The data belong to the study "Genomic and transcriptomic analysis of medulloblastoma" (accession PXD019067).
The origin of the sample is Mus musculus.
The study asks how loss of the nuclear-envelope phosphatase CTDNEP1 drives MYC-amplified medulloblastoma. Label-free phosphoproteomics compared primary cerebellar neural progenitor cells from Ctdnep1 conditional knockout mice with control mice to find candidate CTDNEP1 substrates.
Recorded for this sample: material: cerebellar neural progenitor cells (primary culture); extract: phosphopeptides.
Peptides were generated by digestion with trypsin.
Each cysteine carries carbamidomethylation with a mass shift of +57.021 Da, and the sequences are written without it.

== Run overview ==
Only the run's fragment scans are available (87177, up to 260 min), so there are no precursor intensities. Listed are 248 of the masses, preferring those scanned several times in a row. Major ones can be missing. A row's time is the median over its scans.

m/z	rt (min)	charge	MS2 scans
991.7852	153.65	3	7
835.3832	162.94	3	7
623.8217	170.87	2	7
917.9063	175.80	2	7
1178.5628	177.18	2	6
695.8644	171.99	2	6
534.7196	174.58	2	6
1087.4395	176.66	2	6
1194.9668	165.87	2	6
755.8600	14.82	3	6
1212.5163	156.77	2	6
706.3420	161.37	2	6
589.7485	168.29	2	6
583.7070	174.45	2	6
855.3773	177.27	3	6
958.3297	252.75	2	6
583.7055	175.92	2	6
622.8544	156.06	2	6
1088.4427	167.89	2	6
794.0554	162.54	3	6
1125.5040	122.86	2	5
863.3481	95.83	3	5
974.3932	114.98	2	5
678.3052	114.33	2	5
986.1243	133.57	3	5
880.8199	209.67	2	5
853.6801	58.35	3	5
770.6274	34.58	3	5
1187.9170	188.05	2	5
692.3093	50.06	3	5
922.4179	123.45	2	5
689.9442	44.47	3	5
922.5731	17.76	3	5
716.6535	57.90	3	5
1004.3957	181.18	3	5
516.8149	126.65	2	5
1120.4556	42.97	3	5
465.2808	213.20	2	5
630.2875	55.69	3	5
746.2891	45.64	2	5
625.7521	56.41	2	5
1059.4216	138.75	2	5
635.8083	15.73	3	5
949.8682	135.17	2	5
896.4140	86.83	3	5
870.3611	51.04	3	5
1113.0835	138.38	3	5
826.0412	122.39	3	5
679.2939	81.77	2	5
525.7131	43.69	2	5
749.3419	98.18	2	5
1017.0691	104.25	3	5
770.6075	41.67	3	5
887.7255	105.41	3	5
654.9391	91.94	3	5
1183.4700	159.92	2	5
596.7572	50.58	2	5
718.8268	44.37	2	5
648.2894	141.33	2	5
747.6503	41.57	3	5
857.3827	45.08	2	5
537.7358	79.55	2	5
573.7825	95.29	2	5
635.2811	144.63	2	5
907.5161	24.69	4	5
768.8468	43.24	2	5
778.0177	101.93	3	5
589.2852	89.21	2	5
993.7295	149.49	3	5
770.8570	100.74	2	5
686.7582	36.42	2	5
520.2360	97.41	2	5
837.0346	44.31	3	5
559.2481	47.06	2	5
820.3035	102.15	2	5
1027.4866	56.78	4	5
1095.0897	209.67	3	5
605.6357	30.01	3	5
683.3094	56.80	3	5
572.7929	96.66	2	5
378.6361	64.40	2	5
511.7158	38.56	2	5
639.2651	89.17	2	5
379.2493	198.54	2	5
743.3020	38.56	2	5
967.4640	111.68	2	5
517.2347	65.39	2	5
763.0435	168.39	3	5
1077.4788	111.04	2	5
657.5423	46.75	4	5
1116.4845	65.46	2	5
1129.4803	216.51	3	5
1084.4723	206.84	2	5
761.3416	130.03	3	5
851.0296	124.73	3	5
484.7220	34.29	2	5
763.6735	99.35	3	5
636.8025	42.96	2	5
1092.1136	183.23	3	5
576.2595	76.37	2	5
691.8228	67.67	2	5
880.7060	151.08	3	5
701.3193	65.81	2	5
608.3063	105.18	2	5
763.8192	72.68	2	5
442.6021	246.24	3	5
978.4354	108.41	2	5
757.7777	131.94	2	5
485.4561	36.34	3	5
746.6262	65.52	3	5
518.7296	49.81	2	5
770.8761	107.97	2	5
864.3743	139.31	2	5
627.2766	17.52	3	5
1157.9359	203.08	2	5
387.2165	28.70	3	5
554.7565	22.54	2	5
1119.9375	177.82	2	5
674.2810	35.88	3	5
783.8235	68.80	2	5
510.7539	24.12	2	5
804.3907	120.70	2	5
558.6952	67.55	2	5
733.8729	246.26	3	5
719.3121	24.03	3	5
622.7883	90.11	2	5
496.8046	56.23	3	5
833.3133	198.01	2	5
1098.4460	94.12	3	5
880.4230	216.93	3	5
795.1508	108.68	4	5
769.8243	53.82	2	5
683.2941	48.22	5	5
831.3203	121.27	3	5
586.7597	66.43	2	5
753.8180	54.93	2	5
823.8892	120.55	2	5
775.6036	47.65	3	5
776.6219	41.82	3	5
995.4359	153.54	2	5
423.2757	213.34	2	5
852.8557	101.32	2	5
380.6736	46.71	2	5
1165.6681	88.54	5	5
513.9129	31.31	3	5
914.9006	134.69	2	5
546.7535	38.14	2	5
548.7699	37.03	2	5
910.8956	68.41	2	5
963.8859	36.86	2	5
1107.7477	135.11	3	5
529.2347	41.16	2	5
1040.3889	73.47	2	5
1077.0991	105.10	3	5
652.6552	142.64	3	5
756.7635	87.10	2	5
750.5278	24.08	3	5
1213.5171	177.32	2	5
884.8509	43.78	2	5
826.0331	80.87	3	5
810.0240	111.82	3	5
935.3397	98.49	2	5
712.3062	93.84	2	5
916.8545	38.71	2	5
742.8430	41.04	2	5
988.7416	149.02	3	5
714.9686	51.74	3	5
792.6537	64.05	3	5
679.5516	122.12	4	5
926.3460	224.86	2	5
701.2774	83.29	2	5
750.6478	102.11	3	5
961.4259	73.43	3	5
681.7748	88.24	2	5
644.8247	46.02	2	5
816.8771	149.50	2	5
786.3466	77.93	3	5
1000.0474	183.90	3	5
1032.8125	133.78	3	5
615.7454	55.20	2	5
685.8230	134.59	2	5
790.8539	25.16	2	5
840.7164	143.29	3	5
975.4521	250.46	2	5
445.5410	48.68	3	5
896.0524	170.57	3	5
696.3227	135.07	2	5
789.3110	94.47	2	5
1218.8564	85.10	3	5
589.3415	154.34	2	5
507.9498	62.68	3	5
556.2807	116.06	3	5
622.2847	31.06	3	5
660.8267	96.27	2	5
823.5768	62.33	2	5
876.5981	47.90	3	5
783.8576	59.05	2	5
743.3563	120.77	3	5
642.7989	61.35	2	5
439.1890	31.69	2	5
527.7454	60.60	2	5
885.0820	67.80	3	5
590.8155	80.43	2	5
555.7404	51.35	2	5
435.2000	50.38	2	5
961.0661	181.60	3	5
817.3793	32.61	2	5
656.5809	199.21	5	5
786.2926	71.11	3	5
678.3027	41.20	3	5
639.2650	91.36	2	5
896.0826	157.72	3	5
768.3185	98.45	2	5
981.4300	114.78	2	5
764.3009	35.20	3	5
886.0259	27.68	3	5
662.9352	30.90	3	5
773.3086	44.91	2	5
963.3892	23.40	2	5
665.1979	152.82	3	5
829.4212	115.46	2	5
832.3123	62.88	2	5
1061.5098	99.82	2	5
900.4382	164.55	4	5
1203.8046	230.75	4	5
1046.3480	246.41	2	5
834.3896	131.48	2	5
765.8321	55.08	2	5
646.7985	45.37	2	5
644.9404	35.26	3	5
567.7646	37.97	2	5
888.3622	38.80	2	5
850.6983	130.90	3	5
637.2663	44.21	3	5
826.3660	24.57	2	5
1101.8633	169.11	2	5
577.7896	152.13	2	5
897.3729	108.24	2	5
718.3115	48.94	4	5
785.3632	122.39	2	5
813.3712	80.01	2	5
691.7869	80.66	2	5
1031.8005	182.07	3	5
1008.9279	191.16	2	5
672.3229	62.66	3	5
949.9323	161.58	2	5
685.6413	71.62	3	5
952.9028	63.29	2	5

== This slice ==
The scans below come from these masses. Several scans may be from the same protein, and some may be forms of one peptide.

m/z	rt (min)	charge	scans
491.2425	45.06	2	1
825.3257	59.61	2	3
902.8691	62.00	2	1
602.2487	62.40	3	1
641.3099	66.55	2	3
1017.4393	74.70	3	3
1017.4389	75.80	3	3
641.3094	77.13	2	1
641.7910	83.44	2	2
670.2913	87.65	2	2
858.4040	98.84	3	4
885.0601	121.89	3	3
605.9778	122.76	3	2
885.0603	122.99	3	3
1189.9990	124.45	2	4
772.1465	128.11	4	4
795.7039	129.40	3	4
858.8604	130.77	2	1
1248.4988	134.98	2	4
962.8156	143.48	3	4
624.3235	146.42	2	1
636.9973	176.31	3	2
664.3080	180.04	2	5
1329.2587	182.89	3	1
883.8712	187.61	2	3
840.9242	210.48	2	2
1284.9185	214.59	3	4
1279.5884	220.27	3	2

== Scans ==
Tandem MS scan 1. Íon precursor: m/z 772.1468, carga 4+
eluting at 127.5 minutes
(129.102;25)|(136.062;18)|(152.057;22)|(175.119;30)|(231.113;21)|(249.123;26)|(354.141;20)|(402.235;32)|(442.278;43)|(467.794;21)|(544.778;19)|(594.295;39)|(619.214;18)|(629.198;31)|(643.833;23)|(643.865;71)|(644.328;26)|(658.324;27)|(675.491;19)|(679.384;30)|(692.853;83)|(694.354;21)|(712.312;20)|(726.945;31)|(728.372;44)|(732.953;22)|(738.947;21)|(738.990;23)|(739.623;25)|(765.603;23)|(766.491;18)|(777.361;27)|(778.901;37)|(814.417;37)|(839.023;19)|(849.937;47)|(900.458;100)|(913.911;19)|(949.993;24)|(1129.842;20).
Peptide: AKGS(ph)PKPAAVEAVTAAGSQHIQTLTDEVTK - 60%
Source protein: Methionine--tRNA ligase, cytoplasmic (Mars1, Q68FL6), if the peptide is right
Annotated peaks: [(900.458, "y17++"), (849.937, "y16++"), (594.295, "b12++"), (778.901, "y14++"), (814.417, "y15++"), (129.102, "y1-H2O"), (949.993, "y18++"), (643.833, "b13++"), (694.354, "b14++")]

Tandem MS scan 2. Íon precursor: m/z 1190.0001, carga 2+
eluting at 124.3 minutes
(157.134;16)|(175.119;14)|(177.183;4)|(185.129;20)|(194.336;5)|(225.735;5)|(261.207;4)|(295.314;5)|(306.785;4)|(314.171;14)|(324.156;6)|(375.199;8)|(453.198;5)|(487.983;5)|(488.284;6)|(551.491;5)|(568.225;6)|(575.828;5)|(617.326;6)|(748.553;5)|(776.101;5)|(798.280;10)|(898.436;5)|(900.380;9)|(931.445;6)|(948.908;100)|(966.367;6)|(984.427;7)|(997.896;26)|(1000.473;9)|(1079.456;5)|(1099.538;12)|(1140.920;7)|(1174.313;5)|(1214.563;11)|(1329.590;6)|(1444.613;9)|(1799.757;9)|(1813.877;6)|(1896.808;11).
Peptide: ALEAPPEEDDDVS(ph)ANEELAER - 99%
Source protein: U2 small nuclear ribonucleoprotein auxiliary factor 35 kDa subunit-related protein 2-like (Zrsr2-ps1, Q64707)
Annotated peaks: [(948.908, "y17-H3PO4++"), (997.896, "y17++"), (185.129, "b2"), (157.134, "a2"), (175.119, "y1"), (314.171, "b3"), (1099.538, "y10-H3PO4"), (1214.563, "y11-H3PO4"), (1896.808, "y17-H3PO4"), (1000.473, "y9-H3PO4"), (900.380, "y16-H3PO4++"), (1799.757, "y16-H3PO4"), (1444.613, "y13-H3PO4"), (375.199, "y3"), (984.427, "y18-H3PO4++"), (617.326, "y5"), (568.225, "int(PPEED)"), (1329.590, "y12-H3PO4"), (931.445, "y8"), (324.156, "int(PPE)"), (488.284, "y4"), (453.198, "int(PPEE)")]

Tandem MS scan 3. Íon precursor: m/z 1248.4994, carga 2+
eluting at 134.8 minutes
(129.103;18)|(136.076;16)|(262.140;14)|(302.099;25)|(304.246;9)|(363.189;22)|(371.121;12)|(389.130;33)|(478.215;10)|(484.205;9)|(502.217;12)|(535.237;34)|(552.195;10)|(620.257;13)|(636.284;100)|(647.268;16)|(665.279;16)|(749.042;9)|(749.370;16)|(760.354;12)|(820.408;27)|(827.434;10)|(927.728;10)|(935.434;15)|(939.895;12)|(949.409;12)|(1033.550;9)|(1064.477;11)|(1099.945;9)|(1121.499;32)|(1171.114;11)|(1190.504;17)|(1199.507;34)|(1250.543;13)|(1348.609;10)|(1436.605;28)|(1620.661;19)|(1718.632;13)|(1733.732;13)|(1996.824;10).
Peptide: LSDGEYIS(ph)DGEEGEDAITGDTDK - 99%
Source protein: 480-kDa ankyrinG (Ank3, W6PPR4)
Annotated peaks: [(636.284, "y6"), (1199.507, "precursor-H3PO4++"), (535.237, "y5"), (389.130, "int(SDGE)"), (1121.499, "y11"), (1436.605, "y14"), (820.408, "y8"), (302.099, "int(DGE)"), (363.189, "y3"), (1620.661, "y16-H3PO4"), (129.103, "y1-H2O"), (647.268, "b6-H2O"), (665.279, "b6"), (749.370, "y7"), (136.076, "imm(Y)"), (935.434, "y9"), (262.140, "y2"), (1718.632, "y16"), (1733.732, "y17-H3PO4"), (1250.543, "y12"), (760.354, "b7-H2O"), (502.217, "b5"), (1064.477, "y10"), (478.215, "y4"), (484.205, "b5-H2O")]

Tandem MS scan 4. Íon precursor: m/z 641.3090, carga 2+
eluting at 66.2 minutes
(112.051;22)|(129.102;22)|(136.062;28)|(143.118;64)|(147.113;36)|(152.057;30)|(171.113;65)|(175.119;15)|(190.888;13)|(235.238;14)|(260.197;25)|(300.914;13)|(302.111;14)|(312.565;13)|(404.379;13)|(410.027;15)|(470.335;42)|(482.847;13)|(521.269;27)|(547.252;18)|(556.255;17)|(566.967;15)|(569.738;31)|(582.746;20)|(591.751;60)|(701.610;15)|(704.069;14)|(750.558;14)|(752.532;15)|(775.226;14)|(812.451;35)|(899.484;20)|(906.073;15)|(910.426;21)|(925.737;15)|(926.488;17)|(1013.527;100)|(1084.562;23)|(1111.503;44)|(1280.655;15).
Peptide: VAGGSGSES(ph)PLLK - 75% or VAGGSGS(ph)ESPLLK - 20%
The doubt is over which residue is modified.
Source protein: Phosphatidylserine synthase 2 (Ptdss2, Q9Z1X2)
Annotated peaks (top candidate): [(1013.527, "y11-H3PO4"), (171.113, "b2"), (143.118, "a2"), (1111.503, "y11"), (470.335, "y4"), (147.113, "y1"), (812.451, "y8-H3PO4"), (260.197, "y2"), (1084.562, "y12-H3PO4"), (129.102, "y1-H2O"), (910.426, "y8"), (899.484, "y9-H3PO4"), (547.252, "y11-H2O++"), (556.255, "y11++")]

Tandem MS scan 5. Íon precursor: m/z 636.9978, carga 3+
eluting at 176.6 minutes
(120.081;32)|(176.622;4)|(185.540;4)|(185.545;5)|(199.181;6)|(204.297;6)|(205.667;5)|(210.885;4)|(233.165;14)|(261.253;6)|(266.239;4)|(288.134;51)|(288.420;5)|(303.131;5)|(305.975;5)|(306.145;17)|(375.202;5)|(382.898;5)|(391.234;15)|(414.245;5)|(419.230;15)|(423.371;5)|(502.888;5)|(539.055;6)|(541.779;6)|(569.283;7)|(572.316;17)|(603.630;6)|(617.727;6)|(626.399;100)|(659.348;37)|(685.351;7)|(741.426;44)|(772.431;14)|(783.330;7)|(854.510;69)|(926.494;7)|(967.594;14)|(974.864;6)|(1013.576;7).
Peptide: S(ph)KSEASLLQLLSGTPAAR - 60% or SKS(ph)EASLLQLLSGTPAAR - 15% or SKSEAS(ph)LLQLLSGTPAAR - 10%
The doubt is over which residue is modified.
Source protein: Pleckstrin homology domain-containing family G member 5 (Plekhg5, Q66T02)
Annotated peaks (top candidate): [(659.348, "y7"), (572.316, "y6"), (772.431, "y8"), (926.494, "b9-H3PO4"), (569.283, "b10++"), (685.351, "b7-H3PO4"), (783.330, "b7"), (1013.576, "y10"), (414.245, "y4")]

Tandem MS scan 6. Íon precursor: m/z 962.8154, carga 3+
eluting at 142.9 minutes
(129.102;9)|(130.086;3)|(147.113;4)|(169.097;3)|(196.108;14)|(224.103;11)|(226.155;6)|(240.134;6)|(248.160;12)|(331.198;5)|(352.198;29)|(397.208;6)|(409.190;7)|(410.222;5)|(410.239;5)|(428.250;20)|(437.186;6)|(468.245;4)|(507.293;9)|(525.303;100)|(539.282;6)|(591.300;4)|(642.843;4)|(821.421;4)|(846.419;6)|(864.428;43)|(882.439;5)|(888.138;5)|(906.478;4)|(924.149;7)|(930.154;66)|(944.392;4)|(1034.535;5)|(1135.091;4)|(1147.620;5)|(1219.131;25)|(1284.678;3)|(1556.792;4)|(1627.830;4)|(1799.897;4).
Peptide: GS(ph)PKPAAVEAVTAAGSQHIQTLTDEVTK - 99%
Source protein: Methionine--tRNA ligase, cytoplasmic (Mars1, Q68FL6)
Annotated peaks: [(930.154, "precursor-H3PO4+++"), (352.198, "b4-H3PO4"), (1219.131, "y24++"), (248.160, "y2"), (224.103, "b3-H3PO4"), (129.102, "y1-H2O"), (226.155, "int(PK)"), (539.282, "int(PAAVEA)"), (240.134, "int(PAA)"), (1034.535, "y9"), (410.222, "b9-H3PO4++"), (1147.620, "y10"), (888.138, "y26+++"), (1556.792, "y14"), (1135.091, "y22++"), (147.113, "y1"), (821.421, "b18-H3PO4++"), (1627.830, "y15"), (642.843, "y11++"), (906.478, "y8"), (468.245, "int(PAAVE)"), (1799.897, "y17"), (591.300, "y5"), (1284.678, "y11"), (169.097, "int(PA)"), (130.086, "y1-NH3")]

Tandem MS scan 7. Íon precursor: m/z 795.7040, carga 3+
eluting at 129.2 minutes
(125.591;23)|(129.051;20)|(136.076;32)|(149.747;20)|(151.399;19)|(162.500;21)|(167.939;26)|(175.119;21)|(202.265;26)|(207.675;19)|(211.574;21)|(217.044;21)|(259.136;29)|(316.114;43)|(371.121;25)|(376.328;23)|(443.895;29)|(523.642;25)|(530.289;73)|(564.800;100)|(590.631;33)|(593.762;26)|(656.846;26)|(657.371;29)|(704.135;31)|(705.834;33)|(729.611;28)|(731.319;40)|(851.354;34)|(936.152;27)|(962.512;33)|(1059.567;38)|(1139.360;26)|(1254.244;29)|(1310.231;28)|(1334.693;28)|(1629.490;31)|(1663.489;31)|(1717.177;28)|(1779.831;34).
Peptide: EADMSSIQIPSS(ph)PPAHGSPQLR - 80% or EADMSSIQIPS(ph)SPPAHGSPQLR - 5%
The doubt is over which residue is modified.
Source protein: Serine/threonine-protein phosphatase 6 regulatory subunit 1 (Ppp6r1, Q7TSI3)
Annotated peaks (top candidate): [(564.800, "y11-H3PO4++"), (530.289, "y10++"), (316.114, "b3"), (1059.567, "y10"), (962.512, "y9"), (705.834, "y13++"), (657.371, "y6"), (656.846, "y13-H3PO4++"), (175.119, "y1")]

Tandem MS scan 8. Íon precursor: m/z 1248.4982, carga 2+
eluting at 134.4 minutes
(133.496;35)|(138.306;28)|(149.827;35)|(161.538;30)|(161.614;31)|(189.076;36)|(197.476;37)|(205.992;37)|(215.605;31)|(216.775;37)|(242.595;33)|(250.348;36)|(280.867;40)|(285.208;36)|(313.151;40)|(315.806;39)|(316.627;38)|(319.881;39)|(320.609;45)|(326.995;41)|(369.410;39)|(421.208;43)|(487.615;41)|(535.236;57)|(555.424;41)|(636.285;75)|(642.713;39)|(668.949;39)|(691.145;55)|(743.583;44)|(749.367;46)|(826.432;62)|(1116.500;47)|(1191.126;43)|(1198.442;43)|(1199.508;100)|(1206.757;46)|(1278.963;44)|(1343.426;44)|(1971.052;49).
Peptide: LSDGEYIS(ph)DGEEGEDAITGDTDK - 30% or LSDGEY(ph)ISDGEEGEDAITGDTDK - 20% or LS(ph)DGEYISDGEEGEDAITGDTDK - 5%
The doubt is over which residue is modified.
Source protein: 480-kDa ankyrinG (Ank3, W6PPR4), if the peptide is right
Annotated peaks (top candidate): [(1199.508, "precursor-H3PO4++"), (636.285, "y6"), (535.236, "y5"), (749.367, "y7")]

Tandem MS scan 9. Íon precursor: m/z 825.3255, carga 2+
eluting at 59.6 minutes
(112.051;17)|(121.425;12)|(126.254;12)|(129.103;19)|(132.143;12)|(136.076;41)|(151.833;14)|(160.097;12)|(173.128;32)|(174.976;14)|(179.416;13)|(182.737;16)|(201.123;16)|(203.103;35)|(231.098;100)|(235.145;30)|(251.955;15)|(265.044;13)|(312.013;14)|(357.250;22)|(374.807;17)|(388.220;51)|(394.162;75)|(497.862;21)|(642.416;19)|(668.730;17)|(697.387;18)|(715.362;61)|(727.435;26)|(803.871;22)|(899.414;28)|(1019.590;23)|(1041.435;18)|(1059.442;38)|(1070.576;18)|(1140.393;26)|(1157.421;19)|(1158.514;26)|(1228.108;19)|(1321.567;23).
Peptide: TEYVCDS(ph)PTEGPSK - 90%
Source protein: Vezatin (Vezt, Q3ZK22)
Annotated peaks: [(231.098, "b2"), (394.162, "b3"), (715.362, "y7"), (388.220, "y4"), (136.076, "imm(Y)"), (1059.442, "y10-H3PO4"), (203.103, "a2"), (899.414, "y9-H3PO4"), (1158.514, "y11-H3PO4"), (1140.393, "y10-NH3"), (1321.567, "y12-H3PO4"), (129.103, "y1-H2O"), (1157.421, "y10")]

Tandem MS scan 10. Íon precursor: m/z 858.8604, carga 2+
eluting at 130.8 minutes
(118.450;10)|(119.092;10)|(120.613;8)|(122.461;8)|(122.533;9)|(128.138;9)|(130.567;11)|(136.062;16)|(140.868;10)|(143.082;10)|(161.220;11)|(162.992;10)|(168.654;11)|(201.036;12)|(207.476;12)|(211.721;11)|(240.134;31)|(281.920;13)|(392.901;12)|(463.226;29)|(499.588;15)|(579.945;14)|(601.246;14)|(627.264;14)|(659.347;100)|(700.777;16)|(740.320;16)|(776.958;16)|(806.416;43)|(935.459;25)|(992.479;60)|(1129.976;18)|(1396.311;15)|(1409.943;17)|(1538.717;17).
Peptide: VDDDS(ph)LGEFPVSNSR - 90%
Source protein: Zinc finger protein ubi-d4 (Dpf2, Q61103)
Annotated peaks: [(659.347, "y6"), (992.479, "y9"), (806.416, "y7"), (463.226, "y4"), (935.459, "y8"), (627.264, "b6-H3PO4")]

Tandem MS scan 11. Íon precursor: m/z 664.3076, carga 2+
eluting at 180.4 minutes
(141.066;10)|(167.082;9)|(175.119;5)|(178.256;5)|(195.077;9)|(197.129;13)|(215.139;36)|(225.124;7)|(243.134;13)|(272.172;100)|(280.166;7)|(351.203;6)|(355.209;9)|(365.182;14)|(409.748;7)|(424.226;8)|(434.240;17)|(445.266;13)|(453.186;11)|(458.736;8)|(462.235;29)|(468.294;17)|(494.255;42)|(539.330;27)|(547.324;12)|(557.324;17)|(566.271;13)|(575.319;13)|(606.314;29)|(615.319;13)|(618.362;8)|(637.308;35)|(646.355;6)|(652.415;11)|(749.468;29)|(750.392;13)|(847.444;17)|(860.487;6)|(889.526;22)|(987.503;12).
Peptide: ELAS(ph)PLALT(ph)PR - 99%
Source protein: Nuclear pore membrane glycoprotein 210 (Nup210, Q9QY81)
Annotated peaks: [(272.172, "y2"), (494.255, "y9-H3PO4++"), (215.139, "a2"), (637.308, "y5"), (749.468, "y7-H3PO4"), (539.330, "y5-H3PO4"), (468.294, "y4-H3PO4"), (847.444, "y7"), (750.392, "y6"), (566.271, "y4"), (615.319, "precursor-H3PO4++"), (243.134, "b2"), (987.503, "y9-H3PO4"), (652.415, "y6-H3PO4"), (453.186, "y3"), (355.209, "y3-H3PO4"), (424.226, "y7++"), (458.736, "y8-H3PO4++"), (225.124, "b2-H2O"), (175.119, "y1")]

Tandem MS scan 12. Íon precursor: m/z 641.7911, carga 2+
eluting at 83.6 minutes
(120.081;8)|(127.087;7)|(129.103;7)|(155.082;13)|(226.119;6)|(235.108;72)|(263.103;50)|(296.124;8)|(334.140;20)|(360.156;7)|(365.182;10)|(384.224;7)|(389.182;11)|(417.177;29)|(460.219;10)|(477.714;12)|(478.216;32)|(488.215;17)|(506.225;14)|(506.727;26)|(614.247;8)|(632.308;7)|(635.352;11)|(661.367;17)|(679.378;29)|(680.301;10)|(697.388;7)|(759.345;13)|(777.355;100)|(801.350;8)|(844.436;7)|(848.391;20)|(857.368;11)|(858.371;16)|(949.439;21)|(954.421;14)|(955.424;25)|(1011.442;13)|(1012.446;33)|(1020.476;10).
Peptide: DFATAPPTS(ph)PAK - 95%
Source protein: Autophagy-related protein 2 homolog B (Atg2b, Q80XK6)
Annotated peaks: [(777.355, "y7"), (235.108, "a2"), (263.103, "b2"), (679.378, "y7-H3PO4"), (417.177, "b4-H2O"), (949.439, "y9"), (334.140, "b3"), (848.391, "y8"), (488.215, "b5-H2O"), (506.225, "b5"), (759.345, "y7-H2O"), (389.182, "y7++"), (680.301, "y6"), (1020.476, "y10"), (120.081, "imm(F)"), (129.103, "y1-H2O"), (384.224, "y4-H3PO4")]

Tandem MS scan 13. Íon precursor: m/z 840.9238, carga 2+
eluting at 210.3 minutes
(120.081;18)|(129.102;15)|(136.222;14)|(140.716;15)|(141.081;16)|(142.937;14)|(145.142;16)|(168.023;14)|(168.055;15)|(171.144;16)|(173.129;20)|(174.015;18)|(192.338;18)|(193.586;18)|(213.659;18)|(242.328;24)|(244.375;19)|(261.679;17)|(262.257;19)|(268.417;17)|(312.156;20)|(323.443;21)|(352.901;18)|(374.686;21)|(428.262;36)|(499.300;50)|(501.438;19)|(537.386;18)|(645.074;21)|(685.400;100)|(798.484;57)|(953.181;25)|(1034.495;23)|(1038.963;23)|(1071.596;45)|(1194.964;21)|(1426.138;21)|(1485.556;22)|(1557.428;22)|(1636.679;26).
Peptide: S(ph)LSELCLISVAPGVR - 60% or SLS(ph)ELCLISVAPGVR - 25%
The doubt is over which residue is modified.
Source protein: Pleckstrin homology domain-containing family G member 5 (Plekhg5, Q66T02)
Annotated peaks (top candidate): [(685.400, "y7"), (798.484, "y8"), (499.300, "y5"), (1071.596, "y10"), (428.262, "y4")]

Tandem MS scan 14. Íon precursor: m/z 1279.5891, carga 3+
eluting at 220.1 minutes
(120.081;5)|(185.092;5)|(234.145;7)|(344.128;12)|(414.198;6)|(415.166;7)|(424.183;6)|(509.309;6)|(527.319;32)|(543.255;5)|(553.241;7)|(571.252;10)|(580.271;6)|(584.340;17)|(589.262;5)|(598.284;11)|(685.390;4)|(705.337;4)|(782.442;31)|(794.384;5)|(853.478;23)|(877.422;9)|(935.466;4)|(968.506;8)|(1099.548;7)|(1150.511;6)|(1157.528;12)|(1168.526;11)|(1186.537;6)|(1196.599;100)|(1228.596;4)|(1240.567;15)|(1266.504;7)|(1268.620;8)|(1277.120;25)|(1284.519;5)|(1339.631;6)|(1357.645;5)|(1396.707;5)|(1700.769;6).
Peptide: TSPSSFPS(ph)PSTQPPGPSWTATFDTVPMDAPTGPPVSK - 30% or TS(ph)PSSFPSPSTQPPGPSWTATFDTVPMDAPTGPPVSK - 25% or TSPSS(ph)FPSPSTQPPGPSWTATFDTVPMDAPTGPPVSK - 10% or TSPS(ph)SFPSPSTQPPGPSWTATFDTVPMDAPTGPPVSK - 10%
The doubt is over which residue is modified.
Source protein: Serine/threonine-protein phosphatase 6 regulatory subunit 1 (Ppp6r1, Q7TSI3), if the peptide is right
Annotated peaks (top candidate): [(1196.599, "y12"), (527.319, "y5"), (782.442, "y8"), (1277.120, "y25++"), (853.478, "y9"), (584.340, "y6"), (344.128, "int(PMD)"), (968.506, "y10"), (234.145, "y2"), (415.166, "int(PMDA)"), (1266.504, "b12-H2O"), (1099.548, "y11"), (509.309, "y5-H2O"), (414.198, "int(PSTQ)"), (1186.537, "b12-H3PO4"), (543.255, "int(PSWTA)"), (185.092, "int(SP)"), (120.081, "imm(F)"), (1284.519, "b12"), (1396.707, "y14"), (589.262, "b6-H2O"), (1228.596, "y24++"), (685.390, "y7")]

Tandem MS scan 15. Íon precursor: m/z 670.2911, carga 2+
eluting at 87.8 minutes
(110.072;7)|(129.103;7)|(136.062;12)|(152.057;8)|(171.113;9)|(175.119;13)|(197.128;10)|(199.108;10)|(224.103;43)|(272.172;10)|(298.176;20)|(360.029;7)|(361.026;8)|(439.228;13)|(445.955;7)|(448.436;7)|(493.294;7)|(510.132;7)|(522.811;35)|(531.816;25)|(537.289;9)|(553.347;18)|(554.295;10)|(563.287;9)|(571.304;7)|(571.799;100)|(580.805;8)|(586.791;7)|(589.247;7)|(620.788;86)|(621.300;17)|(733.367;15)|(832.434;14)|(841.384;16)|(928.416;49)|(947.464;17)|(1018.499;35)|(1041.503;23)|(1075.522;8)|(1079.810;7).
Peptide: S(ph)PGADVTCSLPR - 99%
Source protein: Autophagy-related protein 2 homolog B (Atg2b, Q80XK6)
Annotated peaks: [(224.103, "b3-H3PO4"), (1018.499, "y9"), (298.176, "int(SLP)"), (947.464, "y8"), (621.300, "precursor-H3PO4++"), (733.367, "y6"), (832.434, "y7"), (175.119, "y1"), (272.172, "y2"), (1075.522, "y10"), (586.791, "y11++")]

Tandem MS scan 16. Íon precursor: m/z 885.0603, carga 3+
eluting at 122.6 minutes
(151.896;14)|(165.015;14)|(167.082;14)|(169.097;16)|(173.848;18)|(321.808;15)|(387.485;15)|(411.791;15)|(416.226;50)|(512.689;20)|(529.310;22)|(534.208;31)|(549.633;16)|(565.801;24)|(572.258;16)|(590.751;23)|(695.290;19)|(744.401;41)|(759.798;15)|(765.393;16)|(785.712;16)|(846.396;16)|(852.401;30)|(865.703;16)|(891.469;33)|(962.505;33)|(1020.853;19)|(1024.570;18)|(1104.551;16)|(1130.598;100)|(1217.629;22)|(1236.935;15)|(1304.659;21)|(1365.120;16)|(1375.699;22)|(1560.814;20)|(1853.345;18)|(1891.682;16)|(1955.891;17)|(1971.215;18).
Peptide: AS(ph)PQHS(ph)PHYLASSPAAFNTLPSGR - 80% or ASPQHS(ph)PHY(ph)LASSPAAFNTLPSGR - 5%
The doubt is over which residue is modified.
Source protein: Nuclear pore membrane glycoprotein 210 (Nup210, Q9QY81)
Annotated peaks (top candidate): [(1130.598, "y11"), (416.226, "y4"), (744.401, "y7"), (962.505, "y9"), (891.469, "y8"), (534.208, "b9-H3PO4++"), (852.401, "precursor-H3PO4+++"), (565.801, "y11++"), (590.751, "b10-H3PO4++"), (1375.699, "y14"), (529.310, "y5"), (1217.629, "y12"), (1304.659, "y13"), (169.097, "int(PA)")]

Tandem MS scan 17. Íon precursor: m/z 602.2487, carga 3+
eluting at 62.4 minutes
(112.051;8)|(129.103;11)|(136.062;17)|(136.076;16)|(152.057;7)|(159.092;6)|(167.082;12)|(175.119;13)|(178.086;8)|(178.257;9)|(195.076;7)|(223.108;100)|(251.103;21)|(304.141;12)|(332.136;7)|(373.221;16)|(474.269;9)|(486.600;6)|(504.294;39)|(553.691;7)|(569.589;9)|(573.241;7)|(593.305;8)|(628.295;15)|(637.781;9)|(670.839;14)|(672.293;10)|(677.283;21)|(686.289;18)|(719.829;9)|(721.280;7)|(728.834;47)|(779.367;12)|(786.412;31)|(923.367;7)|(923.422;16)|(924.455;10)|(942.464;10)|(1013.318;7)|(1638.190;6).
Peptide: SYIS(ph)PHSS(ph)PSQTPTR - 85% or SYIS(ph)PHS(ph)SPSQTPTR - 15%
The doubt is over which residue is modified.
Source protein: a variant or close relative of Autophagy-related protein 2 homolog B (Atg2b, Q80XK6)
Annotated peaks (top candidate): [(223.108, "a2"), (728.834, "y13-H3PO4++"), (786.412, "y7"), (251.103, "b2"), (373.221, "y3"), (136.076, "imm(Y)"), (175.119, "y1"), (672.293, "y12-H3PO4++"), (942.464, "y9-H3PO4"), (637.781, "y11++"), (474.269, "y4"), (569.589, "precursor-H3PO4+++"), (721.280, "y12++"), (573.241, "y14+++")]

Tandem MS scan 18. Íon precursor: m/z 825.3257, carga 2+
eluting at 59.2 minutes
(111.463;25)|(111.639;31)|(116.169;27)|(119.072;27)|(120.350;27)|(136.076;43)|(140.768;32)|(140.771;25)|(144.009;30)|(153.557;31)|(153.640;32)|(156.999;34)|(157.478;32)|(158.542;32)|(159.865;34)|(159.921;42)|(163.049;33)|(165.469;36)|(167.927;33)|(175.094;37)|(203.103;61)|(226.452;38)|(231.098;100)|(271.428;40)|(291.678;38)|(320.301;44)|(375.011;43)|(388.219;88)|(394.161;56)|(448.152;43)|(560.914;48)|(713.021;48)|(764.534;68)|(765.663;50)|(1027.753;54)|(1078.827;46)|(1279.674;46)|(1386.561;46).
The same precursor as scan 9 and at about the same time. Shared peaks include that scan's b2, b3 and y4.
Peptide: TEYVCDS(ph)PTEGPSK - 55%
Source protein: Vezatin (Vezt, Q3ZK22), if the peptide is right
Annotated peaks: [(231.098, "b2"), (388.219, "y4"), (203.103, "a2"), (394.161, "b3"), (136.076, "imm(Y)")]

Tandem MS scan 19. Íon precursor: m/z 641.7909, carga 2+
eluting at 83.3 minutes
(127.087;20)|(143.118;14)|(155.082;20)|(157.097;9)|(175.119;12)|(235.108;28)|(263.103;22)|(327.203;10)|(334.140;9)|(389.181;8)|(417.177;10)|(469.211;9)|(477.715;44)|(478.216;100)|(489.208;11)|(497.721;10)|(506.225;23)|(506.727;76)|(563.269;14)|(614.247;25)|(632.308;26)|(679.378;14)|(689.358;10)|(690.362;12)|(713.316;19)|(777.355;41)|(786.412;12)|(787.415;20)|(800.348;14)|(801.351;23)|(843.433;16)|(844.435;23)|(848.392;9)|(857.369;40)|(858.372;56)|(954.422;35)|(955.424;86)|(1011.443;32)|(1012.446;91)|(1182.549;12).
Same precursor as scan 12 and at about the same time. The peaks in common include that scan's b2, b3, b5, y7, y7++ and y8.
Peptide: DFATAPPTS(ph)PAK - 75% or DFATAPPT(ph)SPAK - 15%
The doubt is over which residue is modified.
Source protein: Autophagy-related protein 2 homolog B (Atg2b, Q80XK6)
Annotated peaks (top candidate): [(777.355, "y7"), (235.108, "a2"), (506.225, "b5"), (263.103, "b2"), (679.378, "y7-H3PO4"), (417.177, "b4-H2O"), (334.140, "b3"), (848.392, "y8"), (389.181, "y7++")]

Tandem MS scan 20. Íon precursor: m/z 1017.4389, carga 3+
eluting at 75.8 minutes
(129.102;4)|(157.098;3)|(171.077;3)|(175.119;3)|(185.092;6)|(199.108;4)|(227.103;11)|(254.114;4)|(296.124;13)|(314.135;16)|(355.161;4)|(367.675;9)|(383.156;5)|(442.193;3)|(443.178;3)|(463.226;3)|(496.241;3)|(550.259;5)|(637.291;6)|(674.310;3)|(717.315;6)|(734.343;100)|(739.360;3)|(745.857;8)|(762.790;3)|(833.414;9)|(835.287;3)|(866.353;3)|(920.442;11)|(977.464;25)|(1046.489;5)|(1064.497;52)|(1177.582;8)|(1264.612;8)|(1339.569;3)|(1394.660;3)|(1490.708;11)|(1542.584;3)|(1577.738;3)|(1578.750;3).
Peptide: EDKS(ph)PSEESTTTTSPESISGSVPSSGSSGR - 55% or EDKSPS(ph)EESTTTTSPESISGSVPSSGSSGR - 30% or EDKSPSEES(ph)TTTTSPESISGSVPSSGSSGR - 5%
The doubt is over which residue is modified.
Source protein: UV excision repair protein RAD23 homolog A (Rad23a, P54726)
Annotated peaks (top candidate): [(734.343, "y8"), (1064.497, "y12"), (977.464, "y11"), (314.135, "int(PSE)"), (296.124, "int(PSE-H2O)"), (1490.708, "y16"), (920.442, "y10"), (227.103, "int(PE)"), (367.675, "y8++"), (833.414, "y9"), (1264.612, "y14"), (745.857, "y16++"), (1177.582, "y13"), (717.315, "y8-NH3"), (637.291, "y7"), (185.092, "int(PS)"), (550.259, "y6"), (1046.489, "y12-H2O"), (355.161, "b3-H2O"), (199.108, "int(PE-CO)"), (1578.750, "y17 13C"), (1542.584, "b14-H2O"), (442.193, "b4-H3PO4"), (175.119, "y1"), (1577.738, "y17"), (157.098, "int(PS-CO)"), (443.178, "int(PSEE)"), (1339.569, "y27++"), (463.226, "y5"), (835.287, "b7-H2O")]

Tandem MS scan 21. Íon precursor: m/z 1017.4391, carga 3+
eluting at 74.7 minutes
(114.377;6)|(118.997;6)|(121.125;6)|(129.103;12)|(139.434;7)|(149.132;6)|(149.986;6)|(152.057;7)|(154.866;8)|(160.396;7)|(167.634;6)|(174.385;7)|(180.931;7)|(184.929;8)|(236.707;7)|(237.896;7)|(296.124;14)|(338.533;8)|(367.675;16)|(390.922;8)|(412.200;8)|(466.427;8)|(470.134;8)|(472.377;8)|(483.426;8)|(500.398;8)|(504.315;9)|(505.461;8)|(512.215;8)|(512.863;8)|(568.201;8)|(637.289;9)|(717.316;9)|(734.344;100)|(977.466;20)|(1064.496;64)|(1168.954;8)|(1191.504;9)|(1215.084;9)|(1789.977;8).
Peptide: EDKSPSEESTTTTS(ph)PESISGSVPSSGSSGR - 35% or EDKS(ph)PSEESTTTTSPESISGSVPSSGSSGR - 10% or EDKSPSEESTTTTSPES(ph)ISGSVPSSGSSGR - 5%
The doubt is over which residue is modified.
Source protein: UV excision repair protein RAD23 homolog A (Rad23a, P54726), if the peptide is right
Annotated peaks (top candidate): [(734.344, "y8"), (1064.496, "y12"), (977.466, "y11"), (367.675, "y8++"), (717.316, "y8-NH3"), (637.289, "y7"), (1191.504, "b11")]

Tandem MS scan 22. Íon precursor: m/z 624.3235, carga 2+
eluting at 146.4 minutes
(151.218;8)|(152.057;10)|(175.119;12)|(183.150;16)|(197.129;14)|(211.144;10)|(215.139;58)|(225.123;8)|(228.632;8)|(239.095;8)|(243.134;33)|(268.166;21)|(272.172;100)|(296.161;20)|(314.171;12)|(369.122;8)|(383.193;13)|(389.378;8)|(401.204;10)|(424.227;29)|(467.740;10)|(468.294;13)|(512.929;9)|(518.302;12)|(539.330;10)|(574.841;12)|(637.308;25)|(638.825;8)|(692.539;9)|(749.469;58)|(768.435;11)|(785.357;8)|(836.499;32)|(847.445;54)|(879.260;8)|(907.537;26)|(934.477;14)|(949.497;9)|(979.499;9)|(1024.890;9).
Against scan 11, the neutral mass is about 79.97 Da lighter. Recurring here: scan 11's b2, y1, y2, y5, y7 and y7++.
Peptide: ELASPLALT(ph)PR - 99%
Source protein: Nuclear pore membrane glycoprotein 210 (Nup210, Q9QY81)
Annotated peaks: [(272.172, "y2"), (215.139, "a2"), (749.469, "y7-H3PO4"), (847.445, "y7"), (243.134, "b2"), (836.499, "y8-H3PO4"), (424.227, "y7++"), (907.537, "y9-H3PO4"), (637.308, "y5"), (296.161, "b3-H2O"), (183.150, "int(PL-CO)"), (934.477, "y8"), (468.294, "y4-H3PO4"), (383.193, "b4-H2O"), (175.119, "y1"), (314.171, "b3"), (467.740, "y8++"), (401.204, "b4"), (539.330, "y5-H3PO4"), (211.144, "int(PL)"), (225.123, "b2-H2O")]

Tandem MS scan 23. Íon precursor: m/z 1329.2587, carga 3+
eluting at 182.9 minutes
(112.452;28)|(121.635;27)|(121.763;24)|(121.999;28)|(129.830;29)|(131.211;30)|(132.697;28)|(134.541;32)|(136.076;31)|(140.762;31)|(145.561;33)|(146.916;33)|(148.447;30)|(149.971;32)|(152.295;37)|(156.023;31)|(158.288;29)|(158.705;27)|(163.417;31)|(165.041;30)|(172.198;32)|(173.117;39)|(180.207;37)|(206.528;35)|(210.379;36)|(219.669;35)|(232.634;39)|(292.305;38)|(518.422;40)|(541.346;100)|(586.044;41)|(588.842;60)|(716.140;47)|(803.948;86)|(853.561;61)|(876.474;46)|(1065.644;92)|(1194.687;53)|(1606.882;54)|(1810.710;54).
Peptide: YDEEGGGEEDQDYDLS(ph)QLQQPDTVEPDAIKPVGIR - 35% or YDEEGGGEEDQDY(ph)DLSQLQQPDTVEPDAIKPVGIR - 25%
The doubt is over which residue is modified.
Source protein: Cadherin-2 (Cdh2, P15116), if the peptide is right
Annotated peaks (top candidate): [(541.346, "y5"), (1065.644, "y10"), (803.948, "y15++"), (853.561, "y8"), (588.842, "y11-H2O++"), (1606.882, "y15"), (1194.687, "y11"), (173.117, "y3++"), (136.076, "imm(Y)")]

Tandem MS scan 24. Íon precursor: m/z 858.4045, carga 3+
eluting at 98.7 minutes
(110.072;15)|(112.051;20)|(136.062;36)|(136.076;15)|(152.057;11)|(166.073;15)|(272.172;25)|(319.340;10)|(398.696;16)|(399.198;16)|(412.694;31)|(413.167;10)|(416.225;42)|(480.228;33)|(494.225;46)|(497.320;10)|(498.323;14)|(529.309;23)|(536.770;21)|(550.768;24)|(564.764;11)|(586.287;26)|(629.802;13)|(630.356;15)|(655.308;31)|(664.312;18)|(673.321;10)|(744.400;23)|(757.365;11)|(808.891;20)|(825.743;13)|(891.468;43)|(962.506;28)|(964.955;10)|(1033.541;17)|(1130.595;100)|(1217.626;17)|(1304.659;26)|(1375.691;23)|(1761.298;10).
Peptide: ASPQHS(ph)PHYLASSPAAFNTLPSGR - 60% or AS(ph)PQHSPHYLASSPAAFNTLPSGR - 35%
The doubt is over which residue is modified.
Source protein: Nuclear pore membrane glycoprotein 210 (Nup210, Q9QY81)
Annotated peaks (top candidate): [(1130.595, "y11"), (494.225, "b9-H3PO4++"), (891.468, "y8"), (416.225, "y4"), (412.694, "b8-H3PO4++"), (962.506, "y9"), (586.287, "b11-H3PO4++"), (1304.659, "y13"), (550.768, "b10-H3PO4++"), (1375.691, "y14"), (744.400, "y7"), (529.309, "y5"), (1217.626, "y12"), (1033.541, "y10"), (399.198, "y4-NH3"), (110.072, "imm(H)"), (630.356, "y6"), (136.076, "imm(Y)"), (629.802, "b12-H3PO4++"), (825.743, "precursor-H3PO4+++"), (757.365, "b15-H3PO4++"), (673.321, "b13-H3PO4++")]

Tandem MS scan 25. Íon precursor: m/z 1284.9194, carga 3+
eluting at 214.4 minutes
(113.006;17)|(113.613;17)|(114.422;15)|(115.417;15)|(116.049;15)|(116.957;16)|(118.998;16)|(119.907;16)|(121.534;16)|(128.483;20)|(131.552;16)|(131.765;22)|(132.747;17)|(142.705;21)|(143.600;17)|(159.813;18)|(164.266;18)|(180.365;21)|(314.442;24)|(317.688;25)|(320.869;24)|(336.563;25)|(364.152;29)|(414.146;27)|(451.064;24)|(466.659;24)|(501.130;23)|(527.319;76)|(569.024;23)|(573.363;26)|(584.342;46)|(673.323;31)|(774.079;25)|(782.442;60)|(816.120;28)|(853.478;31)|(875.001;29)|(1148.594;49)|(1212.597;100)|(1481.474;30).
Peptide: TSPSSFPS(ph)PSTQPPGPSWTATFDTVPM(ox)DAPTGPPVSK - 20% or TS(ph)PSSFPSPSTQPPGPSWTATFDTVPM(ox)DAPTGPPVSK - 15% or TSPSS(ph)FPSPSTQPPGPSWTATFDTVPM(ox)DAPTGPPVSK - 5%
The doubt is over which residue is modified.
Source protein: Serine/threonine-protein phosphatase 6 regulatory subunit 1 (Ppp6r1, Q7TSI3), if the peptide is right
Annotated peaks (top candidate): [(1212.597, "y12"), (527.319, "y5"), (782.442, "y8"), (1148.594, "y12-CH4SO"), (584.342, "y6"), (853.478, "y9"), (364.152, "int(TFD)")]

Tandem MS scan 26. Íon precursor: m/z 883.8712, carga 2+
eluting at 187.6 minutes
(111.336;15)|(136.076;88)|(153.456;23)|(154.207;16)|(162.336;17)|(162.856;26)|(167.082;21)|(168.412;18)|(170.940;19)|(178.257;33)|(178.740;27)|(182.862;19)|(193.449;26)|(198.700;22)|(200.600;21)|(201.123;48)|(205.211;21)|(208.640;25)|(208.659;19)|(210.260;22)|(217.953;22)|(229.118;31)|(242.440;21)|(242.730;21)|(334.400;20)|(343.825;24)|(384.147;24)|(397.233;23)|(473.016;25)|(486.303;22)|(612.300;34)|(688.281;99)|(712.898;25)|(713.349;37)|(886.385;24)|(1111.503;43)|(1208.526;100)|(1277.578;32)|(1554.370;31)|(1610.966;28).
Peptide: DLYPS(ph)PDWTSSSFGK - 90%
Source protein: U2 small nuclear ribonucleoprotein auxiliary factor 35 kDa subunit-related protein 2 (Zrsr2, Q62377)
Annotated peaks: [(688.281, "y12++"), (136.076, "imm(Y)"), (201.123, "a2"), (1111.503, "y10"), (713.349, "y7"), (612.300, "y6"), (1277.578, "y12-H3PO4"), (229.118, "b2")]

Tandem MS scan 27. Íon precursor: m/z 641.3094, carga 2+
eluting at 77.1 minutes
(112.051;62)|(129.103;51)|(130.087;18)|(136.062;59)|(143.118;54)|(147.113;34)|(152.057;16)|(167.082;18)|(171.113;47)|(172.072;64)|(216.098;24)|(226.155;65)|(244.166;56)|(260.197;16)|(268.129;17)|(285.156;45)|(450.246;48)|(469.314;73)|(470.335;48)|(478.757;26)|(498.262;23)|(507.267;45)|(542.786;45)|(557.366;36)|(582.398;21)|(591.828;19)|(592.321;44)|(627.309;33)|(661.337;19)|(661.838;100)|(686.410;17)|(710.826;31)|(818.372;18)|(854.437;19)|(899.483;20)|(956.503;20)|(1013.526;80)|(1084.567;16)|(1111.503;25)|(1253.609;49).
Peptide: VAGGS(ph)GSESPLLK - 90% or VAGGSGS(ph)ESPLLK - 10%
The doubt is over which residue is modified.
Source protein: Phosphatidylserine synthase 2 (Ptdss2, Q9Z1X2)
Annotated peaks (top candidate): [(1013.526, "y11-H3PO4"), (143.118, "a2"), (129.103, "y1-H2O"), (470.335, "y4"), (450.246, "y9-H3PO4++"), (171.113, "b2"), (507.267, "y11-H3PO4++"), (542.786, "y12-H3PO4++"), (285.156, "b4"), (592.321, "precursor-H3PO4++"), (557.366, "y5"), (147.113, "y1"), (478.757, "y10-H3PO4++"), (1111.503, "y11"), (899.483, "y9-H3PO4"), (956.503, "y10-H3PO4"), (130.087, "y1-NH3"), (686.410, "y6"), (1084.567, "y12-H3PO4"), (260.197, "y2")]

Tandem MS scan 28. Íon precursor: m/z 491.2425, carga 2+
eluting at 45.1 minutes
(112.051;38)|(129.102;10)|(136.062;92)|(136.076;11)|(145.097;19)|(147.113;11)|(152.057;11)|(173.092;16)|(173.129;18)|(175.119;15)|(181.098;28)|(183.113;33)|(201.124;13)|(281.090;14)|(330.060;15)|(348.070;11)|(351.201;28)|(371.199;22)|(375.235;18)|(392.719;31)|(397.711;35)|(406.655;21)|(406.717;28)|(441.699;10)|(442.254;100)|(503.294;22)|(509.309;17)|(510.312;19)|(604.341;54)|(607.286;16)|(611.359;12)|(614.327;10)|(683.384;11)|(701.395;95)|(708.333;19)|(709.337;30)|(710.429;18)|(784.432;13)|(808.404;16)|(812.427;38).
Peptide: VT(ph)PTQSLR - 99%
Source protein: DNA replication licensing factor MCM4 (Mcm4, P49717)
Annotated peaks: [(442.254, "precursor-H3PO4++"), (701.395, "y6"), (604.341, "y5"), (183.113, "b2-H3PO4"), (392.719, "y7-H3PO4++"), (351.201, "y6++"), (503.294, "y4"), (173.129, "int(SL-CO)"), (375.235, "y3"), (175.119, "y1"), (281.090, "b2"), (201.124, "int(SL)"), (784.432, "y7-H3PO4"), (683.384, "y6-H2O")]

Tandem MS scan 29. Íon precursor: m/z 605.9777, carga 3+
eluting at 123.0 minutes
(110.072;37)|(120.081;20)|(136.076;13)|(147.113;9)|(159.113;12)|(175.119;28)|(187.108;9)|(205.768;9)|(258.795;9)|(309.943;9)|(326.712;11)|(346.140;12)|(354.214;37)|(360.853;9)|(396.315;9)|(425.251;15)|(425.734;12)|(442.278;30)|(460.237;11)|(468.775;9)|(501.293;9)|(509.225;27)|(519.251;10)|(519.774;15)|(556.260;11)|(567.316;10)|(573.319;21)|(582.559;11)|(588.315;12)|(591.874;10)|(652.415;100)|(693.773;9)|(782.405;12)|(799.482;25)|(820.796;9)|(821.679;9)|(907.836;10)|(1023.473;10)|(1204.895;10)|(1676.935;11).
Peptide: T(ph)DSSKAPLHFPIPAVR - 35% or TDSS(ph)KAPLHFPIPAVR - 25% or TDS(ph)SKAPLHFPIPAVR - 25%
The doubt is over which residue is modified.
Source protein: Autophagy-related protein 2 homolog B (Atg2b, Q80XK6)
Annotated peaks (top candidate): [(652.415, "y6"), (110.072, "imm(H)"), (442.278, "y4"), (175.119, "y1"), (509.225, "b9++"), (799.482, "y7"), (573.319, "precursor-H3PO4+++"), (120.081, "imm(F)"), (425.251, "y4-NH3"), (782.405, "b8-H3PO4"), (460.237, "b9-H3PO4++"), (326.712, "y6++"), (468.775, "y8++")]

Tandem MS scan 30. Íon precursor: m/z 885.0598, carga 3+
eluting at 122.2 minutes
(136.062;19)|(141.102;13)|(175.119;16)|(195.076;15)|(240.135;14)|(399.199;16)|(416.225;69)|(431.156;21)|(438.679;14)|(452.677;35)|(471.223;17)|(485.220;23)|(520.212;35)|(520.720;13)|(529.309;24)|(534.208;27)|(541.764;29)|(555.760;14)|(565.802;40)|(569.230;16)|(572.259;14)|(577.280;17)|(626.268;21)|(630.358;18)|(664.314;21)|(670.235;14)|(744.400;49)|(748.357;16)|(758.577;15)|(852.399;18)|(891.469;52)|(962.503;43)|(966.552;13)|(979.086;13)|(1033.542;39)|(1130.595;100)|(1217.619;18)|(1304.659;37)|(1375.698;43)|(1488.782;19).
Peptide: AS(ph)PQHS(ph)PHYLASSPAAFNTLPSGR - 98%
Source protein: Nuclear pore membrane glycoprotein 210 (Nup210, Q9QY81)
Annotated peaks: [(1130.595, "y11"), (416.225, "y4"), (891.469, "y8"), (744.400, "y7"), (962.503, "y9"), (1375.698, "y14"), (565.802, "y11++"), (1033.542, "y10"), (1304.659, "y13"), (452.677, "b8-H3PO4++"), (534.208, "b9-H3PO4++"), (529.309, "y5"), (626.268, "b11-H3PO4++"), (1488.782, "y15"), (852.399, "precursor-H3PO4+++"), (630.358, "y6"), (1217.619, "y12"), (399.199, "y4-NH3"), (175.119, "y1"), (240.135, "int(PAA)"), (670.235, "b6-H3PO4")]

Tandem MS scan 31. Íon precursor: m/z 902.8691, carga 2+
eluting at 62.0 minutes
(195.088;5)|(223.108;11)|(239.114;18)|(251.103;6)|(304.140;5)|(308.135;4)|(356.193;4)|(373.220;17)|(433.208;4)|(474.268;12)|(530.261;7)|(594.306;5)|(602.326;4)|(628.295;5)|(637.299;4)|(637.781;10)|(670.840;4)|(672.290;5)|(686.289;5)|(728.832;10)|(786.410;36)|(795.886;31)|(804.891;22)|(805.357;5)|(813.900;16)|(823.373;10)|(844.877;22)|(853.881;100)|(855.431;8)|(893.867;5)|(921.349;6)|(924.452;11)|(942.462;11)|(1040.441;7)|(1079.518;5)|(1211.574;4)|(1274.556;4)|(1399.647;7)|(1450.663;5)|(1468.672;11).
The same neutral mass as scan 17, at another charge and at about the same time. Shared peaks include that scan's b2, y3, y4, y7 and y11++.
Peptide: SYIS(ph)PHSS(ph)PSQTPTR - 95%
Source protein: a variant or close relative of Autophagy-related protein 2 homolog B (Atg2b, Q80XK6)
Annotated peaks: [(853.881, "precursor-H3PO4++"), (786.410, "y7"), (373.220, "y3"), (474.268, "y4"), (942.462, "y9-H3PO4"), (223.108, "a2"), (728.832, "y13-H3PO4++"), (637.781, "y11++"), (855.431, "y8-H3PO4"), (1040.441, "y9"), (530.261, "b5-H3PO4"), (251.103, "b2"), (921.349, "b8-H3PO4"), (672.290, "y12-H3PO4++"), (893.867, "precursor-H2O++"), (1079.518, "y10-H3PO4"), (602.326, "y5"), (356.193, "y3-NH3"), (433.208, "b4-H3PO4"), (1274.556, "y11")]

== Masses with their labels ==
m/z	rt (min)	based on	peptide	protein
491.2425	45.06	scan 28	VT(ph)PTQSLR	Mcm4
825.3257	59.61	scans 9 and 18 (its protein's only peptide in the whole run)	TEYVCDS(ph)PTEGPSK	Vezt (rests on one peptide)
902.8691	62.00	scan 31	SYIS(ph)PHSS(ph)PSQTPTR	a variant or close relative of Atg2b
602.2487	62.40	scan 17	SYIS(ph)PHSS(ph)PSQTPTR (site uncertain)	a variant or close relative of Atg2b
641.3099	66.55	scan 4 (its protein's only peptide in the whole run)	VAGGSGSES(ph)PLLK (site uncertain)	Ptdss2 (rests on one peptide)
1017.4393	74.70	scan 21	EDKSPSEESTTTTS(ph)PESISGSVPSSGSSGR (only a guess)	Rad23a, if the peptide is right
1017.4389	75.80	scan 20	EDKS(ph)PSEESTTTTSPESISGSVPSSGSSGR (site uncertain)	Rad23a
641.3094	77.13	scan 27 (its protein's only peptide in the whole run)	VAGGS(ph)GSESPLLK (site uncertain)	Ptdss2 (rests on one peptide)
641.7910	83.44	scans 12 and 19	DFATAPPTS(ph)PAK	Atg2b
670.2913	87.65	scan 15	S(ph)PGADVTCSLPR	Atg2b
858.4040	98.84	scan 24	ASPQHS(ph)PHYLASSPAAFNTLPSGR (site uncertain)	Nup210
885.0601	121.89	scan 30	AS(ph)PQHS(ph)PHYLASSPAAFNTLPSGR	Nup210
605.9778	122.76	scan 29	T(ph)DSSKAPLHFPIPAVR (site uncertain)	Atg2b
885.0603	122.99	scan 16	AS(ph)PQHS(ph)PHYLASSPAAFNTLPSGR (site uncertain)	Nup210
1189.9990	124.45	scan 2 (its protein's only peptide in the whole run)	ALEAPPEEDDDVS(ph)ANEELAER	Zrsr2-ps1 (rests on one peptide)
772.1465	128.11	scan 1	AKGS(ph)PKPAAVEAVTAAGSQHIQTLTDEVTK (uncertain)	Mars1, if the peptide is right
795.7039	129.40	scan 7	EADMSSIQIPSS(ph)PPAHGSPQLR (site uncertain)	Ppp6r1
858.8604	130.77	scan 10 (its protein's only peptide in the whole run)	VDDDS(ph)LGEFPVSNSR	Dpf2 (rests on one peptide)
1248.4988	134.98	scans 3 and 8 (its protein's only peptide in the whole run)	LSDGEYIS(ph)DGEEGEDAITGDTDK	Ank3 (rests on one peptide)
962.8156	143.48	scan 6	GS(ph)PKPAAVEAVTAAGSQHIQTLTDEVTK	Mars1
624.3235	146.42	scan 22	ELASPLALT(ph)PR	Nup210
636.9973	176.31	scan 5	S(ph)KSEASLLQLLSGTPAAR (site uncertain)	Plekhg5
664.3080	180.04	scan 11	ELAS(ph)PLALT(ph)PR	Nup210
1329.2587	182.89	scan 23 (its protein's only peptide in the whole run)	YDEEGGGEEDQDYDLS(ph)QLQQPDTVEPDAIKPVGIR (only a guess)	Cdh2, if the peptide is right (rests on one peptide)
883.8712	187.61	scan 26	DLYPS(ph)PDWTSSSFGK	Zrsr2
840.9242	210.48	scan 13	S(ph)LSELCLISVAPGVR (site uncertain)	Plekhg5
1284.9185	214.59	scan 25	TSPSSFPS(ph)PSTQPPGPSWTATFDTVPM(ox)DAPTGPPVSK (only a guess)	Ppp6r1, if the peptide is right
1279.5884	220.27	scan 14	TSPSSFPS(ph)PSTQPPGPSWTATFDTVPMDAPTGPPVSK (only a guess)	Ppp6r1, if the peptide is right

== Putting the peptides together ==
- Scans 5 and 13: 2 peptides of Pleckstrin homology domain-containing family G member 5 (Plekhg5, Q66T02). These scans cover residues 936-953 and 962-976 of its 1073 residues.
- Scans 11, 16, 22, 24 and 30: 2 peptides of Nuclear pore membrane glycoprotein 210 (Nup210, Q9QY81). These scans cover residues 1836-1870 of its 1886 residues.
- Scans 12, 15, 17, 19, 29 and 31: 4 peptides of Autophagy-related protein 2 homolog B (Atg2b, Q80XK6) or of its close relatives.